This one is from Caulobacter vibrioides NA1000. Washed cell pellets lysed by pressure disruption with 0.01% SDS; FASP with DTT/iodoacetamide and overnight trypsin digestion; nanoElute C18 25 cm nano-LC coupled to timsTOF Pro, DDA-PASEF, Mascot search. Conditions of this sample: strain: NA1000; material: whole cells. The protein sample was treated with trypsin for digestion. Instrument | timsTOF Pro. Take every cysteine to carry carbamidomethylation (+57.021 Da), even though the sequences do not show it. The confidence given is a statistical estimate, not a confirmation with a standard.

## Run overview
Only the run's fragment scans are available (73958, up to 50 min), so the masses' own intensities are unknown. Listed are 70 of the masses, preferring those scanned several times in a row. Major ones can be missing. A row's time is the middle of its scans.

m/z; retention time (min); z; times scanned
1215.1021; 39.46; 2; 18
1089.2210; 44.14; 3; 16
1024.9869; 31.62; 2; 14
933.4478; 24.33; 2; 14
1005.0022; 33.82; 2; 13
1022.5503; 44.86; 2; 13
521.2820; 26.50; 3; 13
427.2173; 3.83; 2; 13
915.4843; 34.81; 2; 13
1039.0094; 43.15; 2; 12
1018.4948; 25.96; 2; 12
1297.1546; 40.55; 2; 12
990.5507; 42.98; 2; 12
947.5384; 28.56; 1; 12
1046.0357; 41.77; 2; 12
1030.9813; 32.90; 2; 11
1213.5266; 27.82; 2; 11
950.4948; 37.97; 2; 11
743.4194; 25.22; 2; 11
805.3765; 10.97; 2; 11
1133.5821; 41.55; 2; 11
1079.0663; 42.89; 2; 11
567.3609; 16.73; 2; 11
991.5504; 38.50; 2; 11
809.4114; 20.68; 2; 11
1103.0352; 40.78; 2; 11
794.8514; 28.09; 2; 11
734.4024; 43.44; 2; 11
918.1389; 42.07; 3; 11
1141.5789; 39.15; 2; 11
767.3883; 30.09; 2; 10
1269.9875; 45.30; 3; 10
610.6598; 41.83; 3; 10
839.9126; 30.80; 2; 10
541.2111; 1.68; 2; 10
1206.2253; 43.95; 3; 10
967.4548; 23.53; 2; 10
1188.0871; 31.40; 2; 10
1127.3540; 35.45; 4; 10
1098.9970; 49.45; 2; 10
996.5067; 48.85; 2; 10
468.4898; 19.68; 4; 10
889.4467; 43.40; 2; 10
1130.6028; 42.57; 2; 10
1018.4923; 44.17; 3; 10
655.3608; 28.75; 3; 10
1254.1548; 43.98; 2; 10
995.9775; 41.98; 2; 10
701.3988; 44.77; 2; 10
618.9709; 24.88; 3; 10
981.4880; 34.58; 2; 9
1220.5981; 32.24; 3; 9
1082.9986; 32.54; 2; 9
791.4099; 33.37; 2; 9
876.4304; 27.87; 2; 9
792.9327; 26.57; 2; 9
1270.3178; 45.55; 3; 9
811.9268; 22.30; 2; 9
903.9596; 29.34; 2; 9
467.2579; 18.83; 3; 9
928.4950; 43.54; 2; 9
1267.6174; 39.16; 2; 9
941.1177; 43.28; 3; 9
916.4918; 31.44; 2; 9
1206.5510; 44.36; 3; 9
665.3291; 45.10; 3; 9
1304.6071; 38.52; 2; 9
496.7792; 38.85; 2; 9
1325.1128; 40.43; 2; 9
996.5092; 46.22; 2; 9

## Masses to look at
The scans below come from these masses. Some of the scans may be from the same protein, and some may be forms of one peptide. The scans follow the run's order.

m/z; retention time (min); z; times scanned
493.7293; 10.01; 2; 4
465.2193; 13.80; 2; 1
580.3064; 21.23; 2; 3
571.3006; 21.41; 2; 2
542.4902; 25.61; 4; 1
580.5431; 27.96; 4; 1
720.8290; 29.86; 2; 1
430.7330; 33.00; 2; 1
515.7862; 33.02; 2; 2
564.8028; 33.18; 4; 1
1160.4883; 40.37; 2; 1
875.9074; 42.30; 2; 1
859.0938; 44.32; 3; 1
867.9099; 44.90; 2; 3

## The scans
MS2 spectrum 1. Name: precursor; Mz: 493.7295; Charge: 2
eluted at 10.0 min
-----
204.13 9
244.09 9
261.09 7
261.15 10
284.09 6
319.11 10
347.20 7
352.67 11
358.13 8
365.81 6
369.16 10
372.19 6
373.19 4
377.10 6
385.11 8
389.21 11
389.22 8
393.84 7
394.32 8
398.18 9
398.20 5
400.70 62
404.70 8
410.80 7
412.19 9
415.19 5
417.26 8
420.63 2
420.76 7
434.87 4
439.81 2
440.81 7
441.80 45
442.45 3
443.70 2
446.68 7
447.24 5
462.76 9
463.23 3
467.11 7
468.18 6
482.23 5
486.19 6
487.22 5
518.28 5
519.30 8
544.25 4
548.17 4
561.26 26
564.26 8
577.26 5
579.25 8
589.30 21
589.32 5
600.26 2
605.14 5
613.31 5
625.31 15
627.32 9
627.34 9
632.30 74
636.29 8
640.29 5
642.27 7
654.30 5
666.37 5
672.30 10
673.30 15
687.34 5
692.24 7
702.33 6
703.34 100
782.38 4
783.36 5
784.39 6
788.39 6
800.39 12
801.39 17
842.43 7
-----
Suggested sequence: DAPAAGDQGGK
Conf.: confident
Source protein: Pilus assembly protein CpaB (cpaB, A0A0H3CC71)
Identified fragments:
244.09	int AGD
261.15	y3
358.13	int GDQG
372.19	y4-NH3
389.21	y4
400.70	y9^2
487.22	y5-NH3
544.25	y6-NH3
561.26	y6
632.30	y7
703.34	y8
782.38	y9-H2O
783.36	y9-NH3
800.39	y9

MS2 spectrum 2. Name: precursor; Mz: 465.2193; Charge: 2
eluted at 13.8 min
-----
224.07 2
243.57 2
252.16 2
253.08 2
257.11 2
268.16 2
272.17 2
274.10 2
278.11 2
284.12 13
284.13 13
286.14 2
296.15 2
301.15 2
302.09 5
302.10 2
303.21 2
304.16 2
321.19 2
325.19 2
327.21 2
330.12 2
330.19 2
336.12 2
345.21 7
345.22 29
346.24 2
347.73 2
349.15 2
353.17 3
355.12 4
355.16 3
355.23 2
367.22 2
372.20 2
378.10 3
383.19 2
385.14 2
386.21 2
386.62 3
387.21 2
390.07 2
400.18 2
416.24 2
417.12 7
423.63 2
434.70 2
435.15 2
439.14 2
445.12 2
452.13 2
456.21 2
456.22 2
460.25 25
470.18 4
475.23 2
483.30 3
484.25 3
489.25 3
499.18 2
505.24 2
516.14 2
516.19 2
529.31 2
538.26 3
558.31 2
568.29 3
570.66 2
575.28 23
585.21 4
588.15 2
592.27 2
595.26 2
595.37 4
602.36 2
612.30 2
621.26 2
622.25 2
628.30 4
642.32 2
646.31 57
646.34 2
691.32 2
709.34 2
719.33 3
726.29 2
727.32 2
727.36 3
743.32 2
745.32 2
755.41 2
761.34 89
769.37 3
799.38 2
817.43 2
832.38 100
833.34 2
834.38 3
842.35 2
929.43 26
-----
Suggested sequence: PADADDVAR
Conf.: fairly confident
Identified fragments:
284.12	b3
286.14	int DVA
327.21	y3-H2O
345.22	y3
355.16	b4
417.12	int DADD
456.21	precursor-H2O^2
460.25	y4
470.18	b5
575.28	y5
585.21	b6
628.30	y6-H2O
646.31	y6
743.32	y7-H2O
761.34	y7
832.38	y8
929.43	precursor

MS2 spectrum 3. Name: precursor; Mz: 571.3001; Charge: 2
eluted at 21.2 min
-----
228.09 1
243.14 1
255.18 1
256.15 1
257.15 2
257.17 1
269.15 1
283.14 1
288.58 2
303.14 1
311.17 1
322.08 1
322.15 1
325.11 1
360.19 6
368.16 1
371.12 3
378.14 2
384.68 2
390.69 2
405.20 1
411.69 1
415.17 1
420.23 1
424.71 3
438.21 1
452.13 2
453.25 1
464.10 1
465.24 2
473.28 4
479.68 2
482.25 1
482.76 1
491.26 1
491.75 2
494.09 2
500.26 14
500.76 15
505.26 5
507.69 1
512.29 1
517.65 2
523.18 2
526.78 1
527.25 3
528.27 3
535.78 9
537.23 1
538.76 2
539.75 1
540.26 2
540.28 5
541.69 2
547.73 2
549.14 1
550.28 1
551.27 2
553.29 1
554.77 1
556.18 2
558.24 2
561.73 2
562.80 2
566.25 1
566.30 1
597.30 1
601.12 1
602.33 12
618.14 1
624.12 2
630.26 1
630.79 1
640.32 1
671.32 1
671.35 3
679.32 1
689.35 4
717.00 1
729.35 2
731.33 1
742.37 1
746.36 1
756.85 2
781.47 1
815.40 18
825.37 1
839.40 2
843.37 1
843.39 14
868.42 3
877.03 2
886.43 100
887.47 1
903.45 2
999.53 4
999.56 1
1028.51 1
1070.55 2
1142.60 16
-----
Suggested sequence: AAIAS[Dehydrated]GSELGQR
Conf.: fairly confident
Source protein: Adenylate kinase (adk, B8H4F5)
Identified fragments:
360.19	y3
453.25	b6
473.28	y4
491.26	y10-H2O^2
491.75	y10-NH3^2
500.26	y10^2
500.76	y10^2 13C
526.78	y11-H2O^2
535.78	y11^2
540.28	b7
602.33	y5
671.35	y6-H2O
689.35	y6
729.35	y7-NH3
815.40	y8
868.42	y9-H2O
886.43	y9
999.53	y10
1070.55	y11

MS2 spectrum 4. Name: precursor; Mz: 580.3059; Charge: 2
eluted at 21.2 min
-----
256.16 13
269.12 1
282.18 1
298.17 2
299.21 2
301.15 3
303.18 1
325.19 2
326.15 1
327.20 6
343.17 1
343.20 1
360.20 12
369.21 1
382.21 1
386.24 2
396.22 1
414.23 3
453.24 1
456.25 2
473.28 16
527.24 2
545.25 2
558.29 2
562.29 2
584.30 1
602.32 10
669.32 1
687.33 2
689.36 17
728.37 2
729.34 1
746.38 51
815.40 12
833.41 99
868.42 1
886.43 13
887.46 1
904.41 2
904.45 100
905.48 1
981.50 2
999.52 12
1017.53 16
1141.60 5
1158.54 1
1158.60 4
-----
Compared with scan 3, this peptide measures about 18.01 Da heavier. Recurring here: that scan's y3, y4, y5 and y6. Moved by the same mass: that scan's b7 to 558.29, y8 to 833.41, y9 to 904.45, y10 to 1017.53.
Suggested sequence: AAIASGSELGQR
Conf.: confident
Source protein: Adenylate kinase (adk, B8H4F5)
Identified fragments:
256.16	b3
299.21	a4
303.18	y2
327.20	b4
343.17	y3-NH3
343.20	int AIAS
360.20	y3
386.24	a5
396.22	b5-H2O
414.23	b5
453.24	b6-H2O
456.25	y4-NH3
473.28	y4
558.29	b7
602.32	y5
669.32	b8-H2O
687.33	b8
689.36	y6
728.37	y7-H2O
746.38	y7
815.40	y8-H2O
833.41	y8
886.43	y9-H2O
904.45	y9
999.52	y10-H2O
1017.53	y10

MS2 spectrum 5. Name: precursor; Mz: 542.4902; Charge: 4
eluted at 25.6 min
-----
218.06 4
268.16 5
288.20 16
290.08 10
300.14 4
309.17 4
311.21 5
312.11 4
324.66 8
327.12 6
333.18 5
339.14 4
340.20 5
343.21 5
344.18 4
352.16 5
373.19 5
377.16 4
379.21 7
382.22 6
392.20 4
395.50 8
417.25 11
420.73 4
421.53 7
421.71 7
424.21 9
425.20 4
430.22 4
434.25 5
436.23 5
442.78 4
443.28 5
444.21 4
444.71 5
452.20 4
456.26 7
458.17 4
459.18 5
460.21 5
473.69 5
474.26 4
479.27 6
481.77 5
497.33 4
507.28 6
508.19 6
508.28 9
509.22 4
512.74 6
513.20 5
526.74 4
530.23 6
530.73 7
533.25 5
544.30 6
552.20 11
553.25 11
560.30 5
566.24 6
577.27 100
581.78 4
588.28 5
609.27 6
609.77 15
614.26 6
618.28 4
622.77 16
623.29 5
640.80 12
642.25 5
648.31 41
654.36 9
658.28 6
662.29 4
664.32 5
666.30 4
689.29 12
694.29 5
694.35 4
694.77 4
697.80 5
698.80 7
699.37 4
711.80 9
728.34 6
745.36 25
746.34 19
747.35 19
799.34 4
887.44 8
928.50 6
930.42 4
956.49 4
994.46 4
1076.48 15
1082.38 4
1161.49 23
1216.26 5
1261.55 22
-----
Suggested sequence: GQLHAWGHGCGTCPACELR
Conf.: confident
Source protein: 7-cyano-7-deazaguanine synthase (queC, B8H3X3)
Identified fragments:
288.20	y2
324.66	y5^2
373.19	y6^2
417.25	y3
421.53	b12^3
436.23	b4
444.21	b8^2
452.20	int HAWG
458.17	int PACE
479.27	a5
507.28	b5
577.27	y4
622.77	b12-H2O^2
648.31	y5
711.80	b13^2
728.34	y6-NH3
745.36	y6
887.44	b8
1161.49	b11

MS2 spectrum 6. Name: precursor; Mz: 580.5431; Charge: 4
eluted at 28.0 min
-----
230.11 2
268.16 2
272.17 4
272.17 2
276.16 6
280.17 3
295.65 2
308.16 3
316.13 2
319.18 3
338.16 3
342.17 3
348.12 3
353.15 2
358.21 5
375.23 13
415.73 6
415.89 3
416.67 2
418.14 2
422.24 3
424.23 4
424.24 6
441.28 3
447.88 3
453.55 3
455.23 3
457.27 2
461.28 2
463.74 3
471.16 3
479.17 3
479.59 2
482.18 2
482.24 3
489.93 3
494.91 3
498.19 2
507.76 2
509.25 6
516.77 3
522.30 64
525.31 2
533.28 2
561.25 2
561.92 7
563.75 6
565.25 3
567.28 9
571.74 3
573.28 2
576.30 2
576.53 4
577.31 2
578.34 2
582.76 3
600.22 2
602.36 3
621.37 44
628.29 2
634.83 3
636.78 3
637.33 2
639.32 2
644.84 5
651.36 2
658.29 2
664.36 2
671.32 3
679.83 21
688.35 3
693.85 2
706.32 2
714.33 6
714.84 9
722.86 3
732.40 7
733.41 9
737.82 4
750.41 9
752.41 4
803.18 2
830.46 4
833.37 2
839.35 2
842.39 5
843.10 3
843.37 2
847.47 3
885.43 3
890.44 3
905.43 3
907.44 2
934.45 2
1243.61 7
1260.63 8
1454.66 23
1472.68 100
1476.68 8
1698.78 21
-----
Suggested sequence: KRFEEQGRPDDNPEVFVTR
Conf.: fairly confident
Source protein: Adenylate kinase (adk, B8H4F5)
Identified fragments:
358.21	y3-NH3
375.23	y3
424.24	y7^2
453.55	b11^3
482.24	y12^3
507.76	b8-NH3^2
522.30	y4
576.30	precursor-NH3^4
621.37	y5
671.32	b11-NH3^2
679.83	b11^2
722.86	y12^2
732.40	y6-H2O
750.41	y6
830.46	y7-NH3
847.47	y7
890.44	b15-H2O^2
1243.61	b10
1454.66	b12-H2O
1472.68	b12
1698.78	b14

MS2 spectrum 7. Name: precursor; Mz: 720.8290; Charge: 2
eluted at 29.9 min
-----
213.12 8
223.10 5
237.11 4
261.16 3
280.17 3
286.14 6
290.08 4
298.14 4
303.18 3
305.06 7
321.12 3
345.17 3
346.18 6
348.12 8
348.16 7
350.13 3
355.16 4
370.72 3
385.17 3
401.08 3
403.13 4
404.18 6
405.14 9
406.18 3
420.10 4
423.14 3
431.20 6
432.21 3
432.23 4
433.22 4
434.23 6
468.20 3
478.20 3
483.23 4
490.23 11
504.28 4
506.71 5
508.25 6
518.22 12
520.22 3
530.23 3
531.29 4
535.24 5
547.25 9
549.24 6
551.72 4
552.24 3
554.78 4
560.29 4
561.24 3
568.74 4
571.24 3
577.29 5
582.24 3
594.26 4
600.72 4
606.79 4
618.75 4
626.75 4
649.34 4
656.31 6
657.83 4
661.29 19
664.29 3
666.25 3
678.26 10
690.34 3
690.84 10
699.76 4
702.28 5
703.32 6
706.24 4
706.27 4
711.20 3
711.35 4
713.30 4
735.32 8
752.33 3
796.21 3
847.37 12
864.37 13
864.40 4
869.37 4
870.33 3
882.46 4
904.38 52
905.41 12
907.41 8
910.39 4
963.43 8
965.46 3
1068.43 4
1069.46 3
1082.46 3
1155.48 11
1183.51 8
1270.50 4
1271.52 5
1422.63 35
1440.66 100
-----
Suggested sequence: EKGYVEWDMAGR
Conf.: fairly confident
Source protein: 7-cyano-7-deazaguanine synthase (queC, B8H3X3)
Identified fragments:
298.14	b3-NH3
303.18	y3
434.23	y4
549.24	y5
561.24	b9-NH3^2
577.29	b5
656.31	y11^2
735.32	y6
864.37	y7
963.43	y8
1183.51	y10
1440.66	precursor
Likely also present: GLDSYGWNDEGAR (2+), giving b3 286.14, y5 547.25, y6 661.29, y7 847.37, y8 904.38

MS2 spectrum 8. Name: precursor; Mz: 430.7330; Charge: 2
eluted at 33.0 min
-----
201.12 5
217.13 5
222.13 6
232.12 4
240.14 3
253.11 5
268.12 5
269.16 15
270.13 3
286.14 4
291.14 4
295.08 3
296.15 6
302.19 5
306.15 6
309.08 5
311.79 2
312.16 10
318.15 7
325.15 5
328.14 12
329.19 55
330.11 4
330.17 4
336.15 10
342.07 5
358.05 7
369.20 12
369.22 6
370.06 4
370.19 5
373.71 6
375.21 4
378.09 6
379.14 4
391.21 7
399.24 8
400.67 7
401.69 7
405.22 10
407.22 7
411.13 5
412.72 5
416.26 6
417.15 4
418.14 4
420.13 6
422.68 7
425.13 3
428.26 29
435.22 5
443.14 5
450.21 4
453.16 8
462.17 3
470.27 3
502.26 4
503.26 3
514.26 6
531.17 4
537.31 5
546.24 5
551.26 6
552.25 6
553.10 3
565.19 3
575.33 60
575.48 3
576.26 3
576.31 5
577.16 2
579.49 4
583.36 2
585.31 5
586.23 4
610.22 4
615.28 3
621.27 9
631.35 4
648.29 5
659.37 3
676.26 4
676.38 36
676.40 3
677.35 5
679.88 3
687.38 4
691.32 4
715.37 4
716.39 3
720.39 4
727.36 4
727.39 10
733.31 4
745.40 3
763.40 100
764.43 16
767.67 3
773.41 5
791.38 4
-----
Suggested sequence: PSTFVPGR
Conf.: confident
Source protein: 7-cyano-7-deazaguanine synthase (queC, B8H3X3)
Identified fragments:
286.14	b3
312.16	y3-NH3
318.15	int STF-H2O
329.19	y3
330.17	y6-NH3^2
336.15	int STF
428.26	y4
435.22	int STFV
514.26	b5-H2O
575.33	y5
676.38	y6
745.40	y7-H2O
763.40	y7

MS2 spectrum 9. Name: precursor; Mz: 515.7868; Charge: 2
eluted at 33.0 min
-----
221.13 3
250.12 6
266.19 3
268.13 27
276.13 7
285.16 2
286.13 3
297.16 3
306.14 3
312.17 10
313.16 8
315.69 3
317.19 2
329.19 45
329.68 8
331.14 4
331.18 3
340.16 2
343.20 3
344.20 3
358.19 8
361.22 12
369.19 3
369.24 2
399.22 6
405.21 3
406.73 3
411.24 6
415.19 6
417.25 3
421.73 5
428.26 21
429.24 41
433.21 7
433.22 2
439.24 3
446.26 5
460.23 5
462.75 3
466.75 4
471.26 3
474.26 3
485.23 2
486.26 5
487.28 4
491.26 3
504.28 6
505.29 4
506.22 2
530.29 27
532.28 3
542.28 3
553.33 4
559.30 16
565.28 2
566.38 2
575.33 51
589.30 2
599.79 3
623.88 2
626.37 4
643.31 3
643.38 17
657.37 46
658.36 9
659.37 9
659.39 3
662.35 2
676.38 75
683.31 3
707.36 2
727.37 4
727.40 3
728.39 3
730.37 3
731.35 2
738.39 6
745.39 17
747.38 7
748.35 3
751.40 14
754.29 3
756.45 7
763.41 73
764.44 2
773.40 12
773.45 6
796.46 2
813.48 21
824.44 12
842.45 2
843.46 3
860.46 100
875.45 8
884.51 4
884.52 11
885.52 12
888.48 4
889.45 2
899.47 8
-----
Against scan 8, this peptide measures about 170.11 Da heavier. Shared peaks include that scan's y3, y4, y5, y6 and y7.
Suggested sequence: GLPSTFVPGR
Conf.: confident
Source protein: 7-cyano-7-deazaguanine synthase (queC, B8H3X3)
Identified fragments:
312.17	y3-NH3
329.19	y3
344.20	int FVP
399.22	int LPST
411.24	y4-NH3
421.73	y8-H2O^2
428.26	y4
433.21	int PSTF
487.28	y9^2
532.28	int PSTFV
575.33	y5
658.36	y6-H2O
676.38	y6
745.39	y7-H2O
763.41	y7
842.45	y8-H2O
860.46	y8

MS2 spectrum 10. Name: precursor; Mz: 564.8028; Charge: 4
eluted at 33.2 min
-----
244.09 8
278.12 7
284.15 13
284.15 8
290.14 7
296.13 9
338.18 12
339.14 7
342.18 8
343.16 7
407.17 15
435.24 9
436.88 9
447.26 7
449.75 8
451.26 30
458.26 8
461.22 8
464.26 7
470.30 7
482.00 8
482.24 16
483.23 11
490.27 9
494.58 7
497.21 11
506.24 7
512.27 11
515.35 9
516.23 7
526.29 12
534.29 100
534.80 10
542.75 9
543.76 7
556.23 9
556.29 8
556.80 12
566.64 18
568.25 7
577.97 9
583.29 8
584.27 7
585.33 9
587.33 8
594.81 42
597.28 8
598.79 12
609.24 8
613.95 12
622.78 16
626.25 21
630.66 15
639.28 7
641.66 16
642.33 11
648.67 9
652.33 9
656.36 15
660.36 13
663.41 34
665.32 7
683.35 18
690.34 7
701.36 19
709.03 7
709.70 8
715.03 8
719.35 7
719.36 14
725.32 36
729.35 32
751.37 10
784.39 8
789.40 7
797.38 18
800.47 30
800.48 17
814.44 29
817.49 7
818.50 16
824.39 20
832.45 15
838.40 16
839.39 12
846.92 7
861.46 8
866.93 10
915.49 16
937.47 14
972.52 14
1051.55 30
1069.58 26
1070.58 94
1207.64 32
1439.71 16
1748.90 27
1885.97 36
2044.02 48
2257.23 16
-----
Suggested sequence: LVSAHSNEVLHPGDHVLLYR
Conf.: confident
Source protein: Phosphohydrolase, MutT-nudix family (CCNA_00423, A0A0H3C5V5)
Identified fragments:
278.12	int SAH-H2O
296.13	int SAH
338.18	y2
339.14	int HSN
407.17	int HPGD
451.26	y3
458.26	y7^2
490.27	b5-H2O
526.29	y9-H2O^2
594.81	y10-H2O^2
660.36	y11^2
663.41	y5
715.03	y19^3
797.38	b15^2
800.48	y6
838.40	b8
846.92	b16^2
915.49	y7
937.47	b9
972.52	y8
1051.55	y9-H2O
1069.58	y9
1439.71	b14-NH3
1748.90	y15
1885.97	y16
2044.02	y18

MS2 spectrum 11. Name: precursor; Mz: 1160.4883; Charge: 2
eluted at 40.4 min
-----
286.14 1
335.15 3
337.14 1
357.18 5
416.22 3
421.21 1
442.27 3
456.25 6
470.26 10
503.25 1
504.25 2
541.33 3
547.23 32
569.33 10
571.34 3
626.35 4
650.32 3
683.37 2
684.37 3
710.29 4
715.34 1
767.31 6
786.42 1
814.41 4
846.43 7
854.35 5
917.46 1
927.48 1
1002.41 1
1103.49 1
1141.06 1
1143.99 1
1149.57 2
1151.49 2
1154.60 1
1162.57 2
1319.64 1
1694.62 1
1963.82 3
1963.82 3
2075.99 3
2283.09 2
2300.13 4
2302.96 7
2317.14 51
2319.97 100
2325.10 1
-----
Suggested sequence: GIDALVGGMCETDFSGYPDCR
Conf.: confident
Source protein: 7-cyano-7-deazaguanine synthase (queC, B8H3X3)
Identified fragments:
286.14	b3
335.15	y2
357.18	b4
442.27	a5
470.26	b5
547.23	y4
569.33	b6
626.35	b7
683.37	b8
710.29	y5
767.31	y6
786.42	a9
814.41	b9
854.35	y7
1103.49	b11
1151.49	precursor-H2O^2
1694.62	y14
1963.82	y17
2319.97	precursor

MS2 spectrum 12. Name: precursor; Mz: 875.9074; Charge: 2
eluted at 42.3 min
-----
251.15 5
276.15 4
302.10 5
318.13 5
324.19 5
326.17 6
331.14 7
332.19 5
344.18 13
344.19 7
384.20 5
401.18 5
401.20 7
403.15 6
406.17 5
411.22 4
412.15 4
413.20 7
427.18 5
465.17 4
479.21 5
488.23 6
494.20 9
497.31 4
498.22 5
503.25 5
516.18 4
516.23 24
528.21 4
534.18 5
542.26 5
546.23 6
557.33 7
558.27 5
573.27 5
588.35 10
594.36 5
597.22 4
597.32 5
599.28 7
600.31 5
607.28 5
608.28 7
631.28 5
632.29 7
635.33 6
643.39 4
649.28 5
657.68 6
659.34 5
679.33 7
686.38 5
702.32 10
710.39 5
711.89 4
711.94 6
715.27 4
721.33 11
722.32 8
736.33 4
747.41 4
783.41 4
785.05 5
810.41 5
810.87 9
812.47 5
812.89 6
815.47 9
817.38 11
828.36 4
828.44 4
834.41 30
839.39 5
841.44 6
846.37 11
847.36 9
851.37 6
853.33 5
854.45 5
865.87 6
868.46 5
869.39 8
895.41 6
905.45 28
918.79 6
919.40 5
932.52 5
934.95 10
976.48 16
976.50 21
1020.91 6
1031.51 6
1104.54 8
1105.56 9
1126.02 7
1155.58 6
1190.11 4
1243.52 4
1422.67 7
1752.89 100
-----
Suggested sequence: DTLDAMQAALNLGM[Oxidation]DR
Conf.: confident
Source protein: 7-cyano-7-deazaguanine synthase (queC, B8H3X3)
Identified fragments:
401.20	int TLDA
427.18	b4-H2O
488.23	a5
494.20	y4
498.22	b5-H2O
516.23	b5
607.28	y5
702.32	y13-H2O^2
721.33	y6
817.38	y7-NH3
828.36	b8-H2O
834.41	y7
846.37	b8
905.45	y8
976.50	y9
1104.54	y10

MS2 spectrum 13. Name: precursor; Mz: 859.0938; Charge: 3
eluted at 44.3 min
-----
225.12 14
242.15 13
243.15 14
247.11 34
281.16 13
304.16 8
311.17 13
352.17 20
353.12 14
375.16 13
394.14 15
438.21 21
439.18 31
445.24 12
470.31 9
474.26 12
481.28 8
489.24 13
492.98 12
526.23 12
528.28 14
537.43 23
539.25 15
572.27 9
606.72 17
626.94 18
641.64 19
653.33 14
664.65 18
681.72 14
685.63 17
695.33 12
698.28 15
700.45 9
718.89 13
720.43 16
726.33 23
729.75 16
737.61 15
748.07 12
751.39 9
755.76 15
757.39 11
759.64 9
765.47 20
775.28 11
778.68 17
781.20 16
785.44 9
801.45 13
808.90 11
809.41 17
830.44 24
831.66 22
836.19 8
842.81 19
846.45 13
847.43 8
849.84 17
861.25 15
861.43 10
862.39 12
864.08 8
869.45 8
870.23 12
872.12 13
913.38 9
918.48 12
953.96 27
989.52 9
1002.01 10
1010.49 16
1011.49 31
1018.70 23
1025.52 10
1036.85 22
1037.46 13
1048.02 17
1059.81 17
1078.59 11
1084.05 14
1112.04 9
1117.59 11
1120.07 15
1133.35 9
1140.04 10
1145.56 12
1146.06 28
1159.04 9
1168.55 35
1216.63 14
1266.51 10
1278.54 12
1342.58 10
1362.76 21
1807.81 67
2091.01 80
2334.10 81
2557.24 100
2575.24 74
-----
Suggested sequence: QLGGEALVSLIVEESHTCYQGER
Conf.: fairly confident
Source protein: 7-cyano-7-deazaguanine synthase (queC, B8H3X3)
Identified fragments:
225.12	b2-NH3
242.15	b2
281.16	b3-H2O
304.16	y2
489.24	y4
539.25	b6-NH3
698.28	y11^2
751.39	b8-NH3
913.38	y7
953.96	y16^2
1010.49	y17^2
1159.04	y21-NH3^2
1266.51	y10
1807.81	y15
2091.01	y18
2334.10	y21
2575.24	precursor

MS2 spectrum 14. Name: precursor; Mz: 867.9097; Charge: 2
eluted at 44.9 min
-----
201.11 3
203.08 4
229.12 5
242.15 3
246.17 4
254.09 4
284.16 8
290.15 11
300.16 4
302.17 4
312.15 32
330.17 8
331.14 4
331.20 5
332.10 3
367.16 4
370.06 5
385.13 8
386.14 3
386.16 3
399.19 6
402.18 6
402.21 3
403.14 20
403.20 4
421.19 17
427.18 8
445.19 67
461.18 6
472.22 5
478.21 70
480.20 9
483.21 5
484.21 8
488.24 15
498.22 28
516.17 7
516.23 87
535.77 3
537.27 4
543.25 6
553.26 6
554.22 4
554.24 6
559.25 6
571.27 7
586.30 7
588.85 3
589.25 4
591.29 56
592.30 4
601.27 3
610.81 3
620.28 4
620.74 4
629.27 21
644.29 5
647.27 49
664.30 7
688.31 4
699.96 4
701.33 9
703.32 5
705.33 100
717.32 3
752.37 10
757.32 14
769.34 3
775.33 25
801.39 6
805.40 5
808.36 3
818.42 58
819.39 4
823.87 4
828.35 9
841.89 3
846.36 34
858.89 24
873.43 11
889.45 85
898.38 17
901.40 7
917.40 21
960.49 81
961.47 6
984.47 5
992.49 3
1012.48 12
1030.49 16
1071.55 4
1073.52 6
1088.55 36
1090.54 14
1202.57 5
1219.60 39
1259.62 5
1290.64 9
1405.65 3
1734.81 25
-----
Against scan 12, the neutral mass is about 16.00 Da lighter. Recurring here: scan 12's b5 and b8. Shifted by that mass: scan 12's y4 to 478.21, y5 to 591.29, y6 to 705.33, y7 to 818.42, y8 to 889.45.
Suggested sequence: DTLDAMQAALNLGMDR
Conf.: fairly confident
Source protein: 7-cyano-7-deazaguanine synthase (queC, B8H3X3)
Identified fragments:
203.08	int AM
229.12	int LD
290.15	y2
300.16	int LDA
302.17	a3
312.15	b3-H2O
330.17	b3
402.18	int AMQA
421.19	y3
427.18	b4-H2O
445.19	b4
461.18	y4-NH3
478.21	y4
488.24	a5
498.22	b5-H2O
516.23	b5
535.77	y10-H2O^2
591.29	y5
629.27	b6-H2O
647.27	b6
688.31	y6-NH3
705.33	y6
757.32	b7-H2O
775.33	b7
801.39	y7-NH3
818.42	y7
828.35	b8-H2O
846.36	b8
858.89	precursor-H2O^2
889.45	y8
917.40	b9
960.49	y9
1012.48	b10-H2O
1030.49	b10
1088.55	y10
1202.57	y11-NH3
1219.60	y11
1290.64	y12
1405.65	y13
1734.81	precursor

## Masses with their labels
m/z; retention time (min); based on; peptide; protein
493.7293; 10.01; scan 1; DAPAAGDQGGK; cpaB
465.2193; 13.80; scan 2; PADADDVAR; -
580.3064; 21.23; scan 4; AAIASGSELGQR; adk
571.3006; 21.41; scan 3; AAIAS[Dehydrated]GSELGQR; adk
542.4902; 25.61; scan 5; GQLHAWGHGCGTCPACELR; queC
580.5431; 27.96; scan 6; KRFEEQGRPDDNPEVFVTR; adk
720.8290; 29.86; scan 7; EKGYVEWDMAGR; queC
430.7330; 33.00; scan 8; PSTFVPGR; queC
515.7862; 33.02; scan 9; GLPSTFVPGR; queC
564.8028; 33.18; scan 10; LVSAHSNEVLHPGDHVLLYR; Phosphohydrolase, MutT-nudix family (A0A0H3C5V5)
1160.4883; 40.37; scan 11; GIDALVGGMCETDFSGYPDCR; queC
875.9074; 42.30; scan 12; DTLDAMQAALNLGM[Oxidation]DR; queC
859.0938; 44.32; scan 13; QLGGEALVSLIVEESHTCYQGER; queC
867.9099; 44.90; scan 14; DTLDAMQAALNLGMDR; queC

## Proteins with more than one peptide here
- Scans 3, 4 and 6: 2 peptides of Adenylate kinase (adk, B8H4F5). These scans cover residues 37-48 and 126-144 of its 191 residues.
- Scans 5, 7, 8, 9, 11, 12, 13 and 14: 7 peptides of 7-cyano-7-deazaguanine synthase (queC, B8H3X3). These scans cover residues 100-109, 125-145, 147-162 and 184-237 of its 242 residues.